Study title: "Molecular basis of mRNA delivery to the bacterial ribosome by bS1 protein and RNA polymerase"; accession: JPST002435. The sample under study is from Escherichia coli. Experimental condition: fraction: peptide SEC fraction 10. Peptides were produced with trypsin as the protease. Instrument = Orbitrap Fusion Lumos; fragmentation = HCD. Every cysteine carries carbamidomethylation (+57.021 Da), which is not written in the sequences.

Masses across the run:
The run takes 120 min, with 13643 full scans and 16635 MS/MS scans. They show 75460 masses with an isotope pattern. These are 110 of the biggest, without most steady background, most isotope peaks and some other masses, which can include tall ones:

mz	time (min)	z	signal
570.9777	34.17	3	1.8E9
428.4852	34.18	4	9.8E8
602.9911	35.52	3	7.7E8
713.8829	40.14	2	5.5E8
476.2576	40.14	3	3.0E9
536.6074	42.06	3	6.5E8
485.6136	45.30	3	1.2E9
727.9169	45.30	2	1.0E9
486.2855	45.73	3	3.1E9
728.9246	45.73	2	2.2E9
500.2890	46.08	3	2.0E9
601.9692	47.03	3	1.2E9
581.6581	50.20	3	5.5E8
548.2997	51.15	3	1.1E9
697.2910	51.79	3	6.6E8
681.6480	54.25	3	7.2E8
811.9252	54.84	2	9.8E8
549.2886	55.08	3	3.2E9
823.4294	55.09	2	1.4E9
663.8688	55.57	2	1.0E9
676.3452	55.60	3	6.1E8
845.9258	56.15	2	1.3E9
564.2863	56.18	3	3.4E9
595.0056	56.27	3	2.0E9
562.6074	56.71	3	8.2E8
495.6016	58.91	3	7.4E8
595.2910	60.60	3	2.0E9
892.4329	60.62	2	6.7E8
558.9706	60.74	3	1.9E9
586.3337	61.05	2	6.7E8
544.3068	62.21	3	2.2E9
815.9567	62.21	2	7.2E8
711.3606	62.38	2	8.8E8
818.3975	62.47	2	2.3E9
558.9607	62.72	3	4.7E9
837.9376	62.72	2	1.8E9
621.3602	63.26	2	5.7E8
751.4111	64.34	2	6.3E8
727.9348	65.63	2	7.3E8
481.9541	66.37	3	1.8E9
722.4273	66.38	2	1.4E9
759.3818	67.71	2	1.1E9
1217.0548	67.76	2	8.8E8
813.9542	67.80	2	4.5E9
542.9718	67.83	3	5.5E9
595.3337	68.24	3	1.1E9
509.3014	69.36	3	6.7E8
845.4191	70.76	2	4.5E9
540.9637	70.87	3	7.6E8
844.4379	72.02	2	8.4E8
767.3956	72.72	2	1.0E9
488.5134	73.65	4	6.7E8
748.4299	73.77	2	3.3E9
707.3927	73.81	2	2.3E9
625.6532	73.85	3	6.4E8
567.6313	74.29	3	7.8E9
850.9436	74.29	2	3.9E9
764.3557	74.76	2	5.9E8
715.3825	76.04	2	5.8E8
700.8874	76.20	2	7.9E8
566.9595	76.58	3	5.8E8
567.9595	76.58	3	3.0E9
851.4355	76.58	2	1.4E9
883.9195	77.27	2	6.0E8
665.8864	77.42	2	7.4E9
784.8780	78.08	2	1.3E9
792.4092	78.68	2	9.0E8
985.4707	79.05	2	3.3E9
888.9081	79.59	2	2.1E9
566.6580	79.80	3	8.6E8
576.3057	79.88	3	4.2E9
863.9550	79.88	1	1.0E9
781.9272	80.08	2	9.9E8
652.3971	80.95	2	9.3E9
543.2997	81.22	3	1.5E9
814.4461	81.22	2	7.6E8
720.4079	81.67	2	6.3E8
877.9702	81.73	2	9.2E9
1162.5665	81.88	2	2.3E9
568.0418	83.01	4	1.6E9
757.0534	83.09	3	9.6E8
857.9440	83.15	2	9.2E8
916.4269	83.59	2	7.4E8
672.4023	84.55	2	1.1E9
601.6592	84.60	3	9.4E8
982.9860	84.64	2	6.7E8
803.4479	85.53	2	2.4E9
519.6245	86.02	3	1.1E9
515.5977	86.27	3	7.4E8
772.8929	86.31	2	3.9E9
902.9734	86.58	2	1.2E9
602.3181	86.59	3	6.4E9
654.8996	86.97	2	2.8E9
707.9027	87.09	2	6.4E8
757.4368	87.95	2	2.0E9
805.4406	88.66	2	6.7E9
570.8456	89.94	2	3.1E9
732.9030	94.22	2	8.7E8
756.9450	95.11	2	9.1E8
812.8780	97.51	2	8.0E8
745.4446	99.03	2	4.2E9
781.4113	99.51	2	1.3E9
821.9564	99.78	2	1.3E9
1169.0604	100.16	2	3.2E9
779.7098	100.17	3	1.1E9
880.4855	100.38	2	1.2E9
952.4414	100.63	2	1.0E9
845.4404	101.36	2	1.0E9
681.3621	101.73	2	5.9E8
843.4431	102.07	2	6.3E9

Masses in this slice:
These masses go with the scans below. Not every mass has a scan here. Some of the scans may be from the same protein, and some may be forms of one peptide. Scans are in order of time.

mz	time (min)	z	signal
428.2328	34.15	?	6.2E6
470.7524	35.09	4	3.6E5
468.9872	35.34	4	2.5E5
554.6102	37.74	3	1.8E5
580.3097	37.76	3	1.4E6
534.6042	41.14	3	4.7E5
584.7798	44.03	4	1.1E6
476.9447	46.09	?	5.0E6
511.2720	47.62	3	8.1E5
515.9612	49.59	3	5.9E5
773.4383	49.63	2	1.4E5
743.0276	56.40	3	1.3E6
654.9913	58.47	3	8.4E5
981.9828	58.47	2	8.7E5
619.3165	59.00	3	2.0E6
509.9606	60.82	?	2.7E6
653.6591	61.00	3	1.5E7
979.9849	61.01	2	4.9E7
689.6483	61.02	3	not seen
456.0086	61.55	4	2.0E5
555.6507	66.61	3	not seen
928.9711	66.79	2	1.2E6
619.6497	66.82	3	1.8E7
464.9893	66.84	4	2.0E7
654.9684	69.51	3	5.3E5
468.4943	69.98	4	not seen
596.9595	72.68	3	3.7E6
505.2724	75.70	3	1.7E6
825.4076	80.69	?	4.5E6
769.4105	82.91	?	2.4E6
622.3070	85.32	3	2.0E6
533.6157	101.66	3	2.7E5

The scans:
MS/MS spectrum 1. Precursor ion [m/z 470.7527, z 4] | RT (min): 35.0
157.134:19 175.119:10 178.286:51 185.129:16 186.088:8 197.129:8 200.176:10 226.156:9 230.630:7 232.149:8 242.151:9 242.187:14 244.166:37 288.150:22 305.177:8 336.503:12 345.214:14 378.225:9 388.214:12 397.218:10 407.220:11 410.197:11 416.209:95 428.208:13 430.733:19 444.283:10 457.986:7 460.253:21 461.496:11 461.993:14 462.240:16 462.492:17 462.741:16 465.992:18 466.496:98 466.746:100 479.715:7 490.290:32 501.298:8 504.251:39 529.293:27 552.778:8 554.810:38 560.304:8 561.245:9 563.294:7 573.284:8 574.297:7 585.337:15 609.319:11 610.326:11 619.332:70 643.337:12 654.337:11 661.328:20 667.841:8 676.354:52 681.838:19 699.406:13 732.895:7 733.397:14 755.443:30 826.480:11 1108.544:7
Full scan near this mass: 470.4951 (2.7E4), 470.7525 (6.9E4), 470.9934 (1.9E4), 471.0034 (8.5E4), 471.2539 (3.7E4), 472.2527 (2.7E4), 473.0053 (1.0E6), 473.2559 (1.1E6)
Peptide call: RMQLNEELRHEVTPK
Confidence in the match: 0.99
Assignments: 226.156 y2-H2O+; 242.151 int. QL; 244.166 y2+; 288.150 b2+; 345.214 y3+; 388.214 a3+; 416.209 b3+; 444.283 y4+; 466.496 prec-NH3++++; 466.746 prec-NH3++++ isotope; 490.290 y8++; 501.298 a4+; 529.293 b4+; 554.810 y9++; 610.326 y10-H2O++; 619.332 y10++; 643.337 b5+; 654.337 b10++; 667.841 y11-NH3++; 676.354 y11++; 732.895 y12++

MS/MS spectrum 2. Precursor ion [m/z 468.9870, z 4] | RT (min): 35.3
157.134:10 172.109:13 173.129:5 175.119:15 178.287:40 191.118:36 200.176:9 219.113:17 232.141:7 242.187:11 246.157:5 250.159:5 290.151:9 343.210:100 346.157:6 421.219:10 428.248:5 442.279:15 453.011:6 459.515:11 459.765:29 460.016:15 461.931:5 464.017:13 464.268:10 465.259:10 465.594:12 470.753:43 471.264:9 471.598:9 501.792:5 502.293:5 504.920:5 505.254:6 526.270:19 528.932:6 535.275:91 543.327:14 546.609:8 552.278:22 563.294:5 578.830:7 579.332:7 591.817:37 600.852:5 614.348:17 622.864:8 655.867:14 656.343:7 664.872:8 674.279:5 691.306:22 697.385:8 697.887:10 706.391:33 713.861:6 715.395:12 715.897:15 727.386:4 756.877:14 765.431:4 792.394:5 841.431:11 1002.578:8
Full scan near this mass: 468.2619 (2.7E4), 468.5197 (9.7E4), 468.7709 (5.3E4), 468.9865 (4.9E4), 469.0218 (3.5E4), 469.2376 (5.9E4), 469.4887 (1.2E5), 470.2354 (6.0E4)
Peptide call: AFAASNELEVNATHKDR
Confidence in the match: 0.99
Assignments: 175.119 y1+; 191.118 a2+; 219.113 b2+; 290.151 b3+; 421.219 y7++; 470.753 y8++; 504.920 y13+++; 505.254 y13+++ isotope; 526.270 y9-H2O++; 535.275 y9++; 552.278 y15+++; 591.817 y10++; 656.343 y5+; 674.279 b7-NH3+; 691.306 b7+; 727.386 y6+; 756.877 y13++; 792.394 b15++; 841.431 y7+

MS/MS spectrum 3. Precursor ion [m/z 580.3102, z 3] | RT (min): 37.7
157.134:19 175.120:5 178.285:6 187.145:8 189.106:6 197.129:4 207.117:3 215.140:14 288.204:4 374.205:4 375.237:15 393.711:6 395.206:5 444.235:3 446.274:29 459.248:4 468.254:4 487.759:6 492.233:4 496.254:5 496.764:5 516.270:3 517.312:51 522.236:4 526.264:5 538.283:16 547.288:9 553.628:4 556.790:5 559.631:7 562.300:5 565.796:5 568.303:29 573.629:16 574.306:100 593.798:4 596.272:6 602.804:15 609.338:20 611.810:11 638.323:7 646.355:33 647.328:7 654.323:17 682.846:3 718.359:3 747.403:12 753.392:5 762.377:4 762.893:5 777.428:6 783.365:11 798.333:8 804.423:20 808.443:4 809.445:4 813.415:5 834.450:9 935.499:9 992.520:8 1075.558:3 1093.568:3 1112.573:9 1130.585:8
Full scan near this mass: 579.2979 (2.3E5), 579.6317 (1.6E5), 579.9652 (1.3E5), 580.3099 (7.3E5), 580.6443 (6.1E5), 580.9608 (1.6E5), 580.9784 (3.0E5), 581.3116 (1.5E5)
Peptide call: LTGTHVPAGTGTEAASLR
Confidence in the match: 0.99
Assignments: 175.120 y1+; 187.145 a2+; 197.129 b2-H2O+; 215.140 b2+; 288.204 y2+; 374.205 y7++; 375.237 y3+; 393.711 y8-H2O++; 395.206 int. GTHV; 444.235 y9-H2O++; 446.274 y4+; 459.248 b10-H2O++; 468.254 b10++; 487.759 b11-H2O++; 496.764 b11++; 517.312 y5+; 538.283 b12-H2O++; 547.288 b12++; 556.790 y12-H2O++; 565.796 y12++; 574.306 prec-H2O+++; 602.804 b13-H2O++; 609.338 b6+; 611.810 b13++; 638.323 b14-H2O++; 646.355 y6+; 647.328 b14++; 682.846 b15++; 747.403 y7+; 762.893 y16++; 777.428 b8+; 804.423 y8+; 813.415 y17++; 834.450 b9+; 935.499 b10+; 992.520 b11+; 1075.558 b12-H2O+; 1093.568 b12+; 1112.573 y12-H2O+; 1130.585 y12+

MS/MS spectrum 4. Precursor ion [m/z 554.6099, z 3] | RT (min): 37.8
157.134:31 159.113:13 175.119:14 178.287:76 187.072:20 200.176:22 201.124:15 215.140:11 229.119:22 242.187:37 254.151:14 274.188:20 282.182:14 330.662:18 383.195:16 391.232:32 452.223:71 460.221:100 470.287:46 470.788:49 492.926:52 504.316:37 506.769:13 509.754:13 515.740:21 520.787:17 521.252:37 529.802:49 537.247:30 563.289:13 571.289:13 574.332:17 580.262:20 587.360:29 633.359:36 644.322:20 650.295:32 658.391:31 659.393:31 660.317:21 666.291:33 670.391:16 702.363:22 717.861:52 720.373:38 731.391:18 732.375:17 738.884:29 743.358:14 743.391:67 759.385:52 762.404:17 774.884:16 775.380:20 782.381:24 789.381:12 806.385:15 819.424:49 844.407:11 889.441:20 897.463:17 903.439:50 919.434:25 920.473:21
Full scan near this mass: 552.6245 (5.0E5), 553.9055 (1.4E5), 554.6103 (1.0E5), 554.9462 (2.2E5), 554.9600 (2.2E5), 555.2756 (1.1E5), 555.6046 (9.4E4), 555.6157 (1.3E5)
Peptide call: IRNEM[Oxidation]VPGVEGGMTR
Confidence in the match: 0.90
Assignments: 175.119 y1+; 330.662 b5++; 452.223 y9++; 506.769 b9++; 521.252 y5+; 571.289 b10++; 650.295 y6+; 660.317 b5+; 731.391 a6+; 759.385 b6+; 806.385 y8+; 903.439 y9+

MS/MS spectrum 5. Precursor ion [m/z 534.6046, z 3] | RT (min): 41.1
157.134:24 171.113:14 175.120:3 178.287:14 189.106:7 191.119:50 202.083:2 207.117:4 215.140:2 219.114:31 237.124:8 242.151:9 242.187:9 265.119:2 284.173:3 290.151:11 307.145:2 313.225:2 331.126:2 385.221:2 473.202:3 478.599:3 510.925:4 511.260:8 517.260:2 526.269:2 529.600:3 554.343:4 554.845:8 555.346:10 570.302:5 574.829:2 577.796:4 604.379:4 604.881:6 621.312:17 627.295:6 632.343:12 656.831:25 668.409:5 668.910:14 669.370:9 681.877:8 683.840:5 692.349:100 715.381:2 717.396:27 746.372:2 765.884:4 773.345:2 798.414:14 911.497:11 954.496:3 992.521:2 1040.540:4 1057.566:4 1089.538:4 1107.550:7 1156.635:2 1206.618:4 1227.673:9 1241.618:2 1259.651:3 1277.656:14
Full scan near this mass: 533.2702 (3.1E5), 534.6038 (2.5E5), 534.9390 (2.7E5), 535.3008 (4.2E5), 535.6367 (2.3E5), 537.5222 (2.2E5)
Against scan 2, this peptide measures about 271.13 Da lighter. Recurring here: that scan's b2+ and b3+. Shifted by that mass, divided by the ion's charge: scan 2's y5+ to 385.221 (y3+ here), y7+ to 570.302 (y5+ here), y13++ to 621.312 (y11++ here).
Peptide call: AFAASNELEVNATHK
Confidence in the match: 0.99
Assignments: 191.119 a2+; 202.083 int. SN; 219.114 b2+; 284.173 y2+; 290.151 b3+; 331.126 int. SNE; 385.221 y3+; 510.925 y14+++; 570.302 y5+; 577.796 y10++; 621.312 y11++; 656.831 y12++; 669.370 y6+; 683.840 y13-NH3++; 692.349 y13++; 765.884 y14++; 798.414 y7+; 911.497 y8+; 1040.540 y9+; 1241.618 y11+

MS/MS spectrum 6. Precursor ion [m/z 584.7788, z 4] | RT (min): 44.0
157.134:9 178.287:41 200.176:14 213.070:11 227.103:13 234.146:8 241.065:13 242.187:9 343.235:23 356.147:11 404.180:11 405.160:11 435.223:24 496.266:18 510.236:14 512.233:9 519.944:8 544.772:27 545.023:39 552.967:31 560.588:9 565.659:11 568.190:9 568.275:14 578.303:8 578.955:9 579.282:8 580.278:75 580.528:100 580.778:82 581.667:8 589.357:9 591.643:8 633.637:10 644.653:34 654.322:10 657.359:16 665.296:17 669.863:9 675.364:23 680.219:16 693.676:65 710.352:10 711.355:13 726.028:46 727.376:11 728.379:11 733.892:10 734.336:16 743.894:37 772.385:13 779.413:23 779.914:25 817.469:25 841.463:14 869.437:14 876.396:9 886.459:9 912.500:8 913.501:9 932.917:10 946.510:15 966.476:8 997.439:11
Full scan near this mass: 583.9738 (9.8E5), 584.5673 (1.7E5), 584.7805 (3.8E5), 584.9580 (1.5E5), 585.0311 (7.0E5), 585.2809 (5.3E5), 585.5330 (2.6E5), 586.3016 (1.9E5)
Peptide call: CPFCDVAHGRPVAPDANEPVK
Confidence in the match: 0.99
Assignments: 227.103 int. EP; 343.235 y3+; 405.160 b3+; 435.223 y8++; 496.266 y14+++; 519.944 y15+++; 544.772 y20++++; 545.023 y20++++ isotope; 552.967 y16+++; 560.588 b15+++; 580.278 prec-H2O++++; 580.528 prec-NH3++++; 580.778 prec-NH3++++ isotope; 644.653 y18+++; 657.359 y6+; 665.296 b18+++; 675.364 y13++; 680.219 b5+; 693.676 y19+++; 726.028 y20+++; 734.336 b13++; 743.894 y14++; 772.385 y7+; 779.413 y15++; 779.914 y15++ isotope; 869.437 y8+; 886.459 y17++; 932.917 b17++; 966.476 y18++; 997.439 b18++

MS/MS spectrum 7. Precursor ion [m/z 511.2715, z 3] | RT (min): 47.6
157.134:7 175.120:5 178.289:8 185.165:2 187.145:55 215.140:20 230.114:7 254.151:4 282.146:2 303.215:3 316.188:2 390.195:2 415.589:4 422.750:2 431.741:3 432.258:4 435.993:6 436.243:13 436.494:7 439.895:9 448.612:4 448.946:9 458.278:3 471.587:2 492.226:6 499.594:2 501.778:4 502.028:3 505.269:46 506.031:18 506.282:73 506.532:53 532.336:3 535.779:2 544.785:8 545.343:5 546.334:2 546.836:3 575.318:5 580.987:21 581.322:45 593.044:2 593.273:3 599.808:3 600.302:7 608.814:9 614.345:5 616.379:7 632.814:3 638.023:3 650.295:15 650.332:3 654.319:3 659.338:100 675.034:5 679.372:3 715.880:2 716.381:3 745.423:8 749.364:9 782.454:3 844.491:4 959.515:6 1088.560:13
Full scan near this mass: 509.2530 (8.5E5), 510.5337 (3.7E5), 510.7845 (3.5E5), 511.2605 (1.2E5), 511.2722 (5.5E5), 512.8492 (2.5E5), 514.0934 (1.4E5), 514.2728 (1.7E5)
Peptide call: TLTQEDVEALEKR
Confidence in the match: 0.99
Assignments: 175.120 y1+; 187.145 a2+; 215.140 b2+; 230.114 int. TQ; 303.215 y2+; 316.188 b3+; 422.750 y7++; 432.258 y3+; 439.895 y11+++; 505.269 prec-H2O+++; 535.779 y9-H2O++; 544.785 y9++; 545.343 y4+; 599.808 y10-H2O++; 600.302 y10-NH3++; 608.814 y10++; 616.379 y5+; 650.332 y11-H2O++; 659.338 y11++; 715.880 y12++; 716.381 y12++ isotope; 745.423 y6+; 844.491 y7+; 959.515 y8+; 1088.560 y9+

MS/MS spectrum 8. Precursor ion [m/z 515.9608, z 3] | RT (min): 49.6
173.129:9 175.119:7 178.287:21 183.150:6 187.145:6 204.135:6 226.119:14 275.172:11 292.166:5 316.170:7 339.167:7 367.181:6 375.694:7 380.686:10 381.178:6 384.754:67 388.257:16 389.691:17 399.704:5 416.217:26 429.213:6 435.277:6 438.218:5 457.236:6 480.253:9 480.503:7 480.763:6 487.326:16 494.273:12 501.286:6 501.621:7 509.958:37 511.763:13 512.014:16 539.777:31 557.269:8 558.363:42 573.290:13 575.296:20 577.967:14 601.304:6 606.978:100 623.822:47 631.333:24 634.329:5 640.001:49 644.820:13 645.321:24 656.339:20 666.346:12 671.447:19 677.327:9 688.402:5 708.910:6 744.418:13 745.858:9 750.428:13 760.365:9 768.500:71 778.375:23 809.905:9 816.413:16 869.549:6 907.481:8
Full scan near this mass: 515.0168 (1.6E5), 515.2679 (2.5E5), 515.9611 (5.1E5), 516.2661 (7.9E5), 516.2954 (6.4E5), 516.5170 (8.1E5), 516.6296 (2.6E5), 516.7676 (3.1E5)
Peptide call: YKQEQTPLAVIAGK
Confidence in the match: 0.99
Assignments: 204.135 y2+; 275.172 y3+; 292.166 b2+; 339.167 b5++; 380.686 b6-H2O++; 381.178 b6-NH3++; 384.754 y8++; 388.257 y4+; 389.691 b6++; 429.213 b7-H2O++; 435.277 y9++; 438.218 b7++; 487.326 y5+; 509.958 prec-H2O+++; 558.363 y6+; 671.447 y7+; 677.327 b5+; 760.365 b6-H2O+; 768.500 y8+; 778.375 b6+; 869.549 y9+
Likely also present: GSVSLKEDPAGNYIHYGVR (4+), giving 175.119 y1+; 494.273 y4+; 631.333 y5+; 744.418 y6+; 816.413 b8+; 907.481 y7+

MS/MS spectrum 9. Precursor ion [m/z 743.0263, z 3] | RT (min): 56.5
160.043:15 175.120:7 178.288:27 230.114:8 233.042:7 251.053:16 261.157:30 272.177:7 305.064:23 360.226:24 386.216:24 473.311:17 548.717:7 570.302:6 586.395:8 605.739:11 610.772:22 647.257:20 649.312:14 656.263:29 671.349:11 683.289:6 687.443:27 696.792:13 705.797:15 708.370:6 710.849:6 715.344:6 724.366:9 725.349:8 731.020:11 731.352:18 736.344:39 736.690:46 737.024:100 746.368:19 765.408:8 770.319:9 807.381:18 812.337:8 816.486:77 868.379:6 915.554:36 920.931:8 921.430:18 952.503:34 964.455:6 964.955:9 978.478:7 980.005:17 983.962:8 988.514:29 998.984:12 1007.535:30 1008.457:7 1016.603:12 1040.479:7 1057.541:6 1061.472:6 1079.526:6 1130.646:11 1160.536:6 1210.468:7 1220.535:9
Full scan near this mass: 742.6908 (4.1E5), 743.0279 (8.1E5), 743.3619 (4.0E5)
Peptide call: WLSQHILEPDSNASSQQMR
Confidence in the match: 0.99
Assignments: 175.120 y1+; 272.177 a2+; 610.772 y11++; 649.312 y5+; 710.849 b12++; 736.344 y6+; 737.024 prec-H2O+++; 746.368 b13++; 765.408 b6+; 807.381 y7+; 920.931 y16++; 921.430 y8+; 964.455 y17++; 964.955 y17++ isotope; 1007.535 b8+; 1008.457 y9+; 1220.535 y11+

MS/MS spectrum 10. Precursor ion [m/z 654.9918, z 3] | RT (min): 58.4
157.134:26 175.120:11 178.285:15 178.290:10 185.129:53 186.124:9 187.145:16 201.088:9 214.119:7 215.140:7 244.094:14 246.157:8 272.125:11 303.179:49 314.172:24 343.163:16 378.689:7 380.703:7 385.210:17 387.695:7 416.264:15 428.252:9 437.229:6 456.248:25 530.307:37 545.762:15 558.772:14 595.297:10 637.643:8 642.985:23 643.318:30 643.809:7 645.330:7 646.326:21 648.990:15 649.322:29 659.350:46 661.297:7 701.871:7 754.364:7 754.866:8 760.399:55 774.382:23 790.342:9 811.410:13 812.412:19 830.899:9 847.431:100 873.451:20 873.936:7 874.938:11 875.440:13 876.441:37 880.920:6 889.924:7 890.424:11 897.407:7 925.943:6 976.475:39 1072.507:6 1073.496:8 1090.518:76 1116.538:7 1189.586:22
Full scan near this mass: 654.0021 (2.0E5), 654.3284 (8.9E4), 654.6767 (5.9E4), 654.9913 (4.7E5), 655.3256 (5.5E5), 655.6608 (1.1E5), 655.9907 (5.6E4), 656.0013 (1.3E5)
Peptide call: IAEAAW[Trp->Kynurenin]QVNESTENIGAR
Confidence in the match: 0.90
Assignments: 157.134 a2+; 175.120 y1+; 185.129 b2+; 186.124 int. VN-CO; 201.088 int. AE; 214.119 int. VN; 244.094 int. NE; 246.157 y2+; 272.125 int. AEA; 303.179 y3+; 314.172 b3+; 343.163 int. VNE; 380.703 y7++; 385.210 b4+; 416.264 y4+; 428.252 a5+; 456.248 b5+; 530.307 y5+; 545.762 y10++; 595.297 y11++; 646.326 b6+; 648.990 prec-H2O+++; 649.322 prec-NH3+++; 659.350 y6+; 754.364 y13++; 754.866 y13++ isotope; 760.399 y7+; 774.382 b7+; 847.431 y8+; 873.451 b8+; 880.920 y16-H2O++; 889.924 y16++; 890.424 y16++ isotope; 976.475 y9+; 1072.507 y10-H2O+; 1073.496 y10-NH3+; 1090.518 y10+; 1116.538 b10+; 1189.586 y11+

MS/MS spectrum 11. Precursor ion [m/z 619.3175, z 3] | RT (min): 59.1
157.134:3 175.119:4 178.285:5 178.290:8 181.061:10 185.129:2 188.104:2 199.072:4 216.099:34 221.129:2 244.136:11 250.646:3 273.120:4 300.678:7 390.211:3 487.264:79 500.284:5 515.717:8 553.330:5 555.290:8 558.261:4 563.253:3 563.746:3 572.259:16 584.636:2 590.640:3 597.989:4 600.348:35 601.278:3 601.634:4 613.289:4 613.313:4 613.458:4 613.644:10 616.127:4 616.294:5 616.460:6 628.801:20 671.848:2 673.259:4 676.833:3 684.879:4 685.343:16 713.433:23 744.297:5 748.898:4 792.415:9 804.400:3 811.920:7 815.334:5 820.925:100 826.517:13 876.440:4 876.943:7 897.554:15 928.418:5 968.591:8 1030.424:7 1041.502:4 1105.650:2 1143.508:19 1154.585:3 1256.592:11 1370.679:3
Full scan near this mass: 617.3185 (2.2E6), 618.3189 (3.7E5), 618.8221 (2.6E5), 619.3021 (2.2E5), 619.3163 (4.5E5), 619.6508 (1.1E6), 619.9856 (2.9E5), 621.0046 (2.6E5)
Peptide call: SQGSEFDHAALILPSQR
Confidence in the match: 0.99
Assignments: 157.134 int. AL-CO; 175.119 y1+; 185.129 int. AL; 188.104 a2+; 199.072 b2-NH3+; 216.099 b2+; 244.136 y4++; 273.120 b3+; 300.678 y5++; 390.211 y3+; 487.264 y4+; 515.717 b10++; 553.330 y10++; 563.253 b11-H2O++; 563.746 b11-NH3++; 572.259 b11++; 600.348 y5+; 613.313 prec-H2O+++; 613.644 prec-NH3+++; 628.801 b12++; 676.833 b13-NH3++; 685.343 b13++; 713.433 y6+; 748.898 y13++; 792.415 y14++; 811.920 y15-H2O++; 820.925 y15++; 826.517 y7+; 876.440 y16-NH3++; 876.943 y16-NH3++ isotope; 897.554 y8+; 968.591 y9+; 1030.424 b10+; 1105.650 y10+; 1143.508 b11+; 1256.592 b12+

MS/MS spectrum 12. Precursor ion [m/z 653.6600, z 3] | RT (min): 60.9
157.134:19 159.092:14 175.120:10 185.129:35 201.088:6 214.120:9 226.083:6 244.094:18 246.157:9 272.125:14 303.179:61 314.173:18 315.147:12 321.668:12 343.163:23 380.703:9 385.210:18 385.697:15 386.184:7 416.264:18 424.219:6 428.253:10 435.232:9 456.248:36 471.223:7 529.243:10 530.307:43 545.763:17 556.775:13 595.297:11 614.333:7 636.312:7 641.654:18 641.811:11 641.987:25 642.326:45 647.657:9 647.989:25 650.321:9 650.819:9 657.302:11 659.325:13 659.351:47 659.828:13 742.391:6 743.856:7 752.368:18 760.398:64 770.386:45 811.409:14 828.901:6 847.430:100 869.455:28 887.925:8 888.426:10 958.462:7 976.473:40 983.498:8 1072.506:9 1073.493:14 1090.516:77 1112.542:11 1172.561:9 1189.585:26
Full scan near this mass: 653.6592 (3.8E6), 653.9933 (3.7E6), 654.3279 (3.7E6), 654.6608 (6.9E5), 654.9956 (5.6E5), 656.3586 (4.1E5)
Compared with scan 10, this peptide measures about 4.00 Da lighter. Recurring here: that scan's y7+, y7++, y8+, y9+, y10+, y10++, y11+ and y11++. Moved by the same mass, divided by the ion's charge: that scan's b6+ to 642.326, b7+ to 770.386, b8+ to 869.455, b10+ to 1112.542, y13++ to 752.368.
Peptide call: IAEAAWQVNESTENIGAR
Confidence in the match: 0.99
Assignments: 157.134 a2+; 159.092 immonium W; 175.120 y1+; 185.129 b2+; 201.088 int. AE; 214.120 int. VN; 226.083 int. NE-H2O; 244.094 int. NE; 246.157 y2+; 272.125 int. AEA; 303.179 y3+; 314.173 b3+; 315.147 int. WQ; 321.668 y6-NH3++; 343.163 int. VNE; 380.703 y7++; 385.210 b4+; 386.184 int. AWQ; 416.264 y4+; 424.219 y8++; 428.253 a5+; 456.248 b5+; 471.223 int. QVNE; 530.307 y5+; 545.763 y10++; 595.297 y11++; 614.333 a6+; 642.326 b6+; 647.657 prec-H2O+++; 647.989 prec-NH3+++; 650.321 y12-H2O++; 650.819 y12-NH3++; 659.325 y12++; 659.351 y6+; 659.828 y12++ isotope; 742.391 y7-H2O+; 743.856 y13-NH3++; 752.368 y13++; 760.398 y7+; 770.386 b7+; 847.430 y8+; 869.455 b8+; 887.925 y16++; 888.426 y16++ isotope; 958.462 y9-H2O+; 976.473 y9+; 983.498 b9+; 1072.506 y10-H2O+; 1073.493 y10-NH3+; 1090.516 y10+; 1112.542 b10+; 1172.561 y11-NH3+; 1189.585 y11+

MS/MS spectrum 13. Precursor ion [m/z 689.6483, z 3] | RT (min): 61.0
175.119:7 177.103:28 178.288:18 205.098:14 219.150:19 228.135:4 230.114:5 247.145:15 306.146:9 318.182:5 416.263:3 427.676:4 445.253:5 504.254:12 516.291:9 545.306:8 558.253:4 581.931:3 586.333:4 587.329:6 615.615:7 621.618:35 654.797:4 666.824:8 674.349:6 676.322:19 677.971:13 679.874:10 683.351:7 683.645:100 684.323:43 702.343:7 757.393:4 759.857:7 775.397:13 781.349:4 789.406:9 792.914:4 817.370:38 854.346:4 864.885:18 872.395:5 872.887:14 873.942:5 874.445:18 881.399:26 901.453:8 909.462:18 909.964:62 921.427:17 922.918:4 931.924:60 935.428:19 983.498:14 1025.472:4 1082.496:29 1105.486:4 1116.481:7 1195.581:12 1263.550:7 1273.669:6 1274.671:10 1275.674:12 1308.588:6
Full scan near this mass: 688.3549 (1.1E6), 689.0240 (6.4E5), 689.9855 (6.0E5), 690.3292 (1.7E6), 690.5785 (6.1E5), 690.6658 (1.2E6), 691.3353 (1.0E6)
Peptide call: GFTQDDAHIFCTEEQIR
Confidence in the match: 0.99
Assignments: 175.119 y1+; 177.103 a2+; 205.098 b2+; 230.114 int. TQ; 306.146 b3+; 416.263 y3+; 427.676 b8-H2O++; 545.306 y4+; 558.253 int. HIFC; 621.618 y15+++; 666.824 y10++; 674.349 y5+; 683.645 prec-H2O+++; 702.343 y11++; 757.393 y6-H2O+; 759.857 y12++; 775.397 y6+; 817.370 y13++; 854.346 b8-H2O+; 872.395 y14-H2O++; 872.887 y14-NH3++; 881.399 y14++; 922.918 y15-H2O++; 931.924 y15++; 935.428 y7+; 1082.496 y8+; 1195.581 y9+
Likely also present: QVLPAHDPDCFLCAGNVR (3+), giving 228.135 b2+; 445.253 y4+; 516.291 y5+; 676.322 y6+; 789.406 y7+; 1308.588 y11+

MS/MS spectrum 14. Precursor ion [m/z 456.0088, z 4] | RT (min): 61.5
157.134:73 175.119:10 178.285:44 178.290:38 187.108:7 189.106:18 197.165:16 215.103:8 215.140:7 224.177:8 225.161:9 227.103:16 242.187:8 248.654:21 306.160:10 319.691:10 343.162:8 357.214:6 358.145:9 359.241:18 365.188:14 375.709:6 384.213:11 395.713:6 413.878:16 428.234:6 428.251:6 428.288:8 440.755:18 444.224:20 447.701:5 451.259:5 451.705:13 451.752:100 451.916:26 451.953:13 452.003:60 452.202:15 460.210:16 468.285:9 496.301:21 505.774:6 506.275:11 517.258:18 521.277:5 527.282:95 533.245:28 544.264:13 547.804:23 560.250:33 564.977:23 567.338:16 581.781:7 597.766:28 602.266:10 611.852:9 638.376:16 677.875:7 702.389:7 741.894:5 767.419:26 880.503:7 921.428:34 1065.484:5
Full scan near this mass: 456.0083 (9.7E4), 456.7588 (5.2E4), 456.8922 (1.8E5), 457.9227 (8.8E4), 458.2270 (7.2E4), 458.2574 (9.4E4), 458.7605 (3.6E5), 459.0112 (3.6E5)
Peptide call: KLPEMKDVIEAAHALR
Confidence in the match: 0.99
Assignments: 175.119 y1+; 187.108 int. DV-CO; 215.103 int. DV; 224.177 b2-H2O+; 225.161 b2-NH3+; 227.103 int. PE; 242.187 b2+; 248.654 y4++; 319.691 y6++; 358.145 int. PEM; 359.241 y3+; 384.213 y7++; 395.713 y14++++; 440.755 y8++; 451.259 b4-NH3+; 451.752 prec-NH3++++; 451.916 y12+++; 452.003 prec-NH3++++ isotope; 468.285 b4+; 496.301 y4+; 527.282 y14+++; 547.804 y10++; 564.977 y15+++; 567.338 y5+; 611.852 y11++; 638.376 y6+; 741.894 y13++; 767.419 y7+; 880.503 y8+

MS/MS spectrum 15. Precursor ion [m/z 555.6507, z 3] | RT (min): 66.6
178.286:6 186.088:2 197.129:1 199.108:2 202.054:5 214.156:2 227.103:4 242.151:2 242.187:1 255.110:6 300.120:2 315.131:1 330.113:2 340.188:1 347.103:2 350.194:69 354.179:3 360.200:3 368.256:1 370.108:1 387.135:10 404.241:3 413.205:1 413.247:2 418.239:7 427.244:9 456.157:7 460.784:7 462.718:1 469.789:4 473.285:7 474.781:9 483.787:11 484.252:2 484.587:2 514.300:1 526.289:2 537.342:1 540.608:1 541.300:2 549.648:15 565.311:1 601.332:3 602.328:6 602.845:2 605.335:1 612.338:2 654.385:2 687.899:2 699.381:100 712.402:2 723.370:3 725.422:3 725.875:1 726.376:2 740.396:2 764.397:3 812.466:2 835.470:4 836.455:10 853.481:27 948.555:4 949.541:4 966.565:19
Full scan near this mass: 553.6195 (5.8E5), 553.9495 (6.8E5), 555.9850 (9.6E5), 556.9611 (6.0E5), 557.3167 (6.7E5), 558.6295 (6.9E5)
Peptide call: QIAKPSDLIPELQGR
Confidence in the match: 0.99
Assignments: 186.088 int. QG; 199.108 int. PE-CO; 214.156 a2+; 227.103 int. PE; 242.151 b2+; 300.120 int. PSD; 340.188 int. IPE; 350.194 y6++; 360.200 y3+; 413.205 int. PSDL; 418.239 b8-H2O++; 427.244 b8++; 473.285 y4+; 474.781 b9-H2O++; 483.787 b9++; 526.289 int. PSDLI; 549.648 prec-H2O+++; 602.328 y5+; 699.381 y6+; 712.402 y13++; 723.370 b7-NH3+; 740.396 b7+; 812.466 y7+; 835.470 b8-H2O+; 836.455 b8-NH3+; 853.481 b8+; 948.555 b9-H2O+; 949.541 b9-NH3+; 966.565 b9+

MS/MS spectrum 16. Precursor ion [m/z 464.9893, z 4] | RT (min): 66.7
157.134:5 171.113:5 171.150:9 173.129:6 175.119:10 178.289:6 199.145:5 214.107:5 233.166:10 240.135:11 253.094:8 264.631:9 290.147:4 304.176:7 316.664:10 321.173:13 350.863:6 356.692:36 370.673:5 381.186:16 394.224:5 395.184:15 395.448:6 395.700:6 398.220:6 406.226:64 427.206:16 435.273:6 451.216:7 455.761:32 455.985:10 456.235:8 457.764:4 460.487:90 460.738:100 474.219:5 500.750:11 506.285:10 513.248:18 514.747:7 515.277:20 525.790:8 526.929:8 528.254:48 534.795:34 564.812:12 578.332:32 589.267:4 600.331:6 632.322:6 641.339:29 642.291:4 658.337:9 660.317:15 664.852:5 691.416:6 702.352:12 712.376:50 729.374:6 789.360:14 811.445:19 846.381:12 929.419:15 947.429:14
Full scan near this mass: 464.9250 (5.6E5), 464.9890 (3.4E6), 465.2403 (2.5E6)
Peptide call: FLHDFEGTVVAITHDR
Confidence in the match: 0.99
Assignments: 171.113 int. VA; 171.150 int. VV-CO; 175.119 y1+; 199.145 int. VV; 214.107 y3++; 233.166 a2+; 253.094 int. HD; 264.631 y4++; 290.147 y2+; 304.176 y8+++; 321.173 y5++; 356.692 y6++; 395.184 b6++; 398.220 b3+; 406.226 y7++; 427.206 y3+; 455.761 y8++; 460.487 prec-H2O++++; 460.738 prec-NH3++++; 474.219 b8++; 506.285 y9++; 513.248 b4+; 514.747 b9-H2O++; 525.790 y10-H2O++; 528.254 y4+; 534.795 y10++; 632.322 a5+; 641.339 y5+; 660.317 b5+; 712.376 y6+; 789.360 b6+; 811.445 y7+; 846.381 b7+; 929.419 b8-H2O+; 947.429 b8+

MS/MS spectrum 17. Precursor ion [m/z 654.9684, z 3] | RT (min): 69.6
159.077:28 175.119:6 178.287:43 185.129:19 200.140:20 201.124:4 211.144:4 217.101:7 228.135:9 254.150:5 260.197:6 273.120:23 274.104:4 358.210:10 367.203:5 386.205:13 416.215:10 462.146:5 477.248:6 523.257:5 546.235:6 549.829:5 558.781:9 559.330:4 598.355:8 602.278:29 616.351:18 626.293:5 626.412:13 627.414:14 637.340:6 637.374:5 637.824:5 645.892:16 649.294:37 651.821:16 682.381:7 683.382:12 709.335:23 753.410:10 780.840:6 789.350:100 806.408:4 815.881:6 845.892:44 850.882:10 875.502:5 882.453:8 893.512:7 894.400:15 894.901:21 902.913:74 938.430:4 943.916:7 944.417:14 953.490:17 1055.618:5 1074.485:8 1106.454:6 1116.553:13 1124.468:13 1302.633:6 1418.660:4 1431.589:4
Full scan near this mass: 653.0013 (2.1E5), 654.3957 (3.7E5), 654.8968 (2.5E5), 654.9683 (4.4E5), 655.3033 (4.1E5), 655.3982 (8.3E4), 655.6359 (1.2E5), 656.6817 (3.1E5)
Peptide call: SANLCDWYAEHGPAMLK
Confidence in the match: 0.99
Assignments: 159.077 b2+; 200.140 int. NL-CO; 228.135 int. NL; 260.197 y2+; 273.120 b3+; 358.210 a4+; 386.205 b4+; 462.146 int. CDW; 477.248 y9++; 546.235 b5+; 558.781 y10++; 559.330 y5+; 602.278 y15+++; 616.351 y6+; 649.294 prec-NH3+++; 651.821 y11++; 709.335 y12++; 753.410 y7+; 780.840 y13-NH3++; 789.350 y13++; 845.892 y14++; 882.453 y8+; 894.400 y15-NH3++; 894.901 y15-NH3++ isotope; 902.913 y15++; 938.430 y16++; 953.490 y9+; 1116.553 y10+; 1302.633 y11+

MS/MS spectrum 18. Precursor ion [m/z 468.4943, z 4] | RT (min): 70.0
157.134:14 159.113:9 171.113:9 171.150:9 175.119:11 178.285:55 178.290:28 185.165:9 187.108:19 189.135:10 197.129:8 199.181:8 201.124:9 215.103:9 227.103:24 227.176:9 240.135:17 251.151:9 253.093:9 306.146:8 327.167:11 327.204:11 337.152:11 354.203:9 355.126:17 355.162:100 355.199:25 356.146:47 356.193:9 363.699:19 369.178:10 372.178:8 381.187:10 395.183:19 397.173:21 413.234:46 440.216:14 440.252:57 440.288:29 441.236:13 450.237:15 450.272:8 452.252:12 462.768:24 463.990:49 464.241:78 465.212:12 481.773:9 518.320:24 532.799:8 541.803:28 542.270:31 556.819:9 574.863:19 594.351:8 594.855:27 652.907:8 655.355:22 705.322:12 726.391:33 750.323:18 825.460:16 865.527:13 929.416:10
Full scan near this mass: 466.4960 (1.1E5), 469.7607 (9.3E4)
Peptide call: no reliable match

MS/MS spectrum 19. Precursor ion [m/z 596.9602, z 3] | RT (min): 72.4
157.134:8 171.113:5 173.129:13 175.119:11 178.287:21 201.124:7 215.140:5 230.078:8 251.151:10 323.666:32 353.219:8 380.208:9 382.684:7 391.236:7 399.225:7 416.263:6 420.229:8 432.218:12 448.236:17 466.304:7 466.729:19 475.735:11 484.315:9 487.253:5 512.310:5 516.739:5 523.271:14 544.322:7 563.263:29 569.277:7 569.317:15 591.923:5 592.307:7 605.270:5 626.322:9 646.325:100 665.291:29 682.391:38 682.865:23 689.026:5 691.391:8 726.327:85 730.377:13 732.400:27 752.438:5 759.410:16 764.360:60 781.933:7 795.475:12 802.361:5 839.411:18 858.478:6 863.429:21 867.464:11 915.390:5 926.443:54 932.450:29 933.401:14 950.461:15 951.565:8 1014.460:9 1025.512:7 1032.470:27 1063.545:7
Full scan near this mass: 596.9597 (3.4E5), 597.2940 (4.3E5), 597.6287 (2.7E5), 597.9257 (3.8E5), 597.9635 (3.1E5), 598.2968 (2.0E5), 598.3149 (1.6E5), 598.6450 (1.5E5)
Peptide call: HLPDSDVVSIYDAAMR
Confidence in the match: 0.99
Assignments: 173.129 int. SI-CO; 175.119 y1+; 201.124 int. SI; 251.151 b2+; 382.684 b7++; 432.218 b8++; 448.236 y4+; 466.729 b9-H2O++; 475.735 b9++; 523.271 b10-H2O++; 563.263 y5+; 665.291 b6+; 726.327 y6+; 764.360 b7+; 839.411 y7+; 863.429 b8+; 926.443 y8+; 932.450 b9-H2O+; 950.461 b9+; 1025.512 y9+; 1063.545 b10+

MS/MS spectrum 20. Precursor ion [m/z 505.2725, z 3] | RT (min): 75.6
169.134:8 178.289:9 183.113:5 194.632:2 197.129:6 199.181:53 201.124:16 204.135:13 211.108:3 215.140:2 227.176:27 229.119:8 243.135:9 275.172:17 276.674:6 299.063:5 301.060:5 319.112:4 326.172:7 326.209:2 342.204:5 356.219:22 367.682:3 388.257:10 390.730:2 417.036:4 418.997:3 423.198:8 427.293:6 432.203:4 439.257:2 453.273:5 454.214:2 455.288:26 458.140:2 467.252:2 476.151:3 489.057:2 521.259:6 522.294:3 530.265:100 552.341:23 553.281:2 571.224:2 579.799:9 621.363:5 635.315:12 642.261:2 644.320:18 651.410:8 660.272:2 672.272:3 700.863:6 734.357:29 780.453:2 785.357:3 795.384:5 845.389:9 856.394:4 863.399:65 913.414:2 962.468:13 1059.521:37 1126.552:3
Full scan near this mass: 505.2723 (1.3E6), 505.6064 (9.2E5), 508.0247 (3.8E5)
Peptide call: DLLPLVEGCTVST[Dehydrated]K
Confidence in the match: 0.15
Close rivals: DLLPLVEGCTVS[Dehydrated]TK (0.10); DLLPLVEGCT[Dehydrated]VSTK (0.10)
The site of the modification is ambiguous.
Assignments for the first candidate: 201.124 a2+; 211.108 b2-H2O+; 229.119 b2+; 342.204 b3+; 367.682 y7++; 423.198 y8-H2O++; 432.203 y8++; 439.257 b4+; 552.341 b5+; 651.410 b6+; 734.357 y7+; 780.453 b7+; 845.389 y8-H2O+; 863.399 y8+; 962.468 y9+

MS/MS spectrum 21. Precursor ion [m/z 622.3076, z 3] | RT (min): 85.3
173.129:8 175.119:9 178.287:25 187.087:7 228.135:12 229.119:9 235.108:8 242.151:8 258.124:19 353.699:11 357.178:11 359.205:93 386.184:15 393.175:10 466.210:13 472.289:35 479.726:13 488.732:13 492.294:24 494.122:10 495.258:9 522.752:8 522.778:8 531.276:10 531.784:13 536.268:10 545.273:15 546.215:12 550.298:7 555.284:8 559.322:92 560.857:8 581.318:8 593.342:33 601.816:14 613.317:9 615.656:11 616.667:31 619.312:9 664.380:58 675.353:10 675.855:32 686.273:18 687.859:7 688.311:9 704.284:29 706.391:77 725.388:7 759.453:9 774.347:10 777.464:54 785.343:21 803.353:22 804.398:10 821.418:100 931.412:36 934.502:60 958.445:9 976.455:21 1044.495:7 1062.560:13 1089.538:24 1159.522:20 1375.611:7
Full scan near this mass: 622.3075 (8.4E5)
Peptide call: AWQCGTVQLDFSLPSR
Confidence in the match: 0.99
Assignments: 175.119 y1+; 228.135 y4-NH3++; 229.119 int. LD; 235.108 int. FS; 242.151 int. QL; 258.124 b2+; 353.699 y6++; 357.178 int. QLD; 359.205 y3+; 386.184 b3+; 472.289 y4+; 522.778 y9-H2O++; 531.784 y9++; 546.215 b4+; 559.322 y5+; 581.318 y10++; 686.273 b6-H2O+; 704.284 b6+; 706.391 y6+; 785.343 b7-H2O+; 803.353 b7+; 804.398 y14++; 821.418 y7+; 931.412 b8+; 934.502 y8+; 1044.495 b9+; 1062.560 y9+; 1159.522 b10+; 1375.611 b12-H2O+
Likely also present: FYGHLEQTLLATGFIR (3+), giving 492.294 y4+; 593.342 y5+; 664.380 y6+; 777.464 y7+; 976.455 b8+; 1089.538 b9+

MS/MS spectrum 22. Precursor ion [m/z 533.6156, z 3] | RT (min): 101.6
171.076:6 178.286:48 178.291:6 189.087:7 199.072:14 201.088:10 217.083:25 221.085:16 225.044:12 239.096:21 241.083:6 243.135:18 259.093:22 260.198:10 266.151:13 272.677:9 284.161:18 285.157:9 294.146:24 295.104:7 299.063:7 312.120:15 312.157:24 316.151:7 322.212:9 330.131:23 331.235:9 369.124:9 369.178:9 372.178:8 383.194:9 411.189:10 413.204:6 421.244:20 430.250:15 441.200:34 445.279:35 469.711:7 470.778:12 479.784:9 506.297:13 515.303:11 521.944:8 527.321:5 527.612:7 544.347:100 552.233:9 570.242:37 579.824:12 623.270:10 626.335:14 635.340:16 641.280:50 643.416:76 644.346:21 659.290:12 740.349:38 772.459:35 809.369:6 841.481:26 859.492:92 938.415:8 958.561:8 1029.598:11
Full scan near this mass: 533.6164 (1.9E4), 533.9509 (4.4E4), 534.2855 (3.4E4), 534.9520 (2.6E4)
Peptide call: ES[Dehydrated]IEEAVSEVVNALK
Confidence in the match: 0.25
Close rivals: ESIE[Dehydrated]EAVSEVVNALK (0.25); E[Dehydrated]SIEEAVSEVVNALK (0.20); ESIEE[Dehydrated]AVSEVVNALK (0.15)
The site of the modification is ambiguous.
Assignments for the first candidate: 171.076 a2+; 189.087 int. SE-CO; 199.072 b2+; 201.088 int. EA; 217.083 int. SE; 241.083 int. EE-H2O; 243.135 int. IE; 259.093 int. EE; 260.198 y2+; 272.677 y5++; 284.161 a3+; 285.157 int. VNA; 294.146 b3-H2O+; 312.120 int. EEA-H2O; 312.157 b3+; 316.151 int. VSE; 322.212 y6++; 330.131 int. EEA; 331.235 y3+; 372.178 int. IEE; 413.204 a4+; 421.244 y8-H2O++; 430.250 y8++; 441.200 b4+; 445.279 y4+; 470.778 y9-H2O++; 479.784 y9++; 506.297 y10-H2O++; 515.303 y10++; 527.321 y5-NH3+; 527.612 prec-H2O+++; 544.347 y5+; 552.233 b5-H2O+; 570.242 b5+; 579.824 y11++; 623.270 b6-H2O+; 635.340 y12-H2O++; 641.280 b6+; 643.416 y6+; 644.346 y12++; 740.349 b7+; 772.459 y7+; 809.369 b8-H2O+; 841.481 y8-H2O+; 859.492 y8+; 938.415 b9-H2O+; 958.561 y9+; 1029.598 y10+

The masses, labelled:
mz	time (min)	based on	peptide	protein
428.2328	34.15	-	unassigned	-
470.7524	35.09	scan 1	RMQLNEELRHEVTPK	hslU
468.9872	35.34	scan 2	AFAASNELEVNATHKDR	acnA
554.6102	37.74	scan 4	IRNEM[Oxidation]VPGVEGGMTR	acnA
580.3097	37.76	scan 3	LTGTHVPAGTGTEAASLR	recD
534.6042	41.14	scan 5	AFAASNELEVNATHK	acnA
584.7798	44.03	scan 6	CPFCDVAHGRPVAPDANEPVK	lipA
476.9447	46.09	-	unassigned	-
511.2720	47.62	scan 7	TLTQEDVEALEKR	thrS
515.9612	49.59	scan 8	YKQEQTPLAVIAGK	acnA
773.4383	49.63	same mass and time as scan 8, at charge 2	YKQEQTPLAVIAGK	acnA
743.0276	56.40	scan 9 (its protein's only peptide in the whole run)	WLSQHILEPDSNASSQQMR	recB (rests on one peptide)
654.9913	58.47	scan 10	IAEAAW[Trp->Kynurenin]QVNESTENIGAR	hslU
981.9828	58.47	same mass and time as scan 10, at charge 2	IAEAAW[Trp->Kynurenin]QVNESTENIGAR	hslU
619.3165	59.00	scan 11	SQGSEFDHAALILPSQR	recD
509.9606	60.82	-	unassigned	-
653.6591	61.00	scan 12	IAEAAWQVNESTENIGAR	hslU
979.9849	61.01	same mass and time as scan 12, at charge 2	IAEAAWQVNESTENIGAR	hslU
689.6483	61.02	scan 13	GFTQDDAHIFCTEEQIR	thrS
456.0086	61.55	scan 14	KLPEMKDVIEAAHALR	fruK
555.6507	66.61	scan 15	QIAKPSDLIPELQGR	hslU
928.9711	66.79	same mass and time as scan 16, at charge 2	FLHDFEGTVVAITHDR	ettA
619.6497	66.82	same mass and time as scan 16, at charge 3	FLHDFEGTVVAITHDR	ettA
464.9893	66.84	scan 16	FLHDFEGTVVAITHDR	ettA
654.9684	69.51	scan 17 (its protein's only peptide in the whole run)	SANLCDWYAEHGPAMLK	sad (rests on one peptide)
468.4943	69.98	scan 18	unassigned	-
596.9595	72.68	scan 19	HLPDSDVVSIYDAAMR	acnA
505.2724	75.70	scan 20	DLLPLVEGCTVST[Dehydrated]K (only a guess)	hslU, if the peptide is right
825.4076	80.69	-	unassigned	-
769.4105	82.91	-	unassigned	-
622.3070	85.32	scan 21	AWQCGTVQLDFSLPSR	thrS
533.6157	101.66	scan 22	ES[Dehydrated]IEEAVSEVVNALK (site uncertain)	ettA

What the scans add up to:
- Scans 1, 10, 12 and 15: 3 peptides of ATP-dependent protease ATPase subunit HslU (hslU, P0A6H6). These scans cover residues 37-51, 311-325 and 376-393 of its 443 residues. Scan 20 may belong here too.
- Scans 2, 4, 5, 8 and 19: 5 peptides of Aconitate hydratase A (acnA, P25516). These scans cover residues 392-408 and 726-770 of its 891 residues.
- Scans 3 and 11: 2 peptides of RecBCD enzyme subunit RecD (recD, P04993). These scans cover residues 332-349 and 541-557 of its 608 residues.
- Scans 7, 13 and 21: 3 peptides of Threonine--tRNA ligase (thrS, Q8XE27). These scans cover residues 111-123, 378-394 and 477-492 of its 642 residues.
- Scans 16 and 22: 2 peptides of Energy-dependent translational throttle protein EttA (ettA, P0A9W4). These scans cover residues 88-102 and 204-219 of its 555 residues.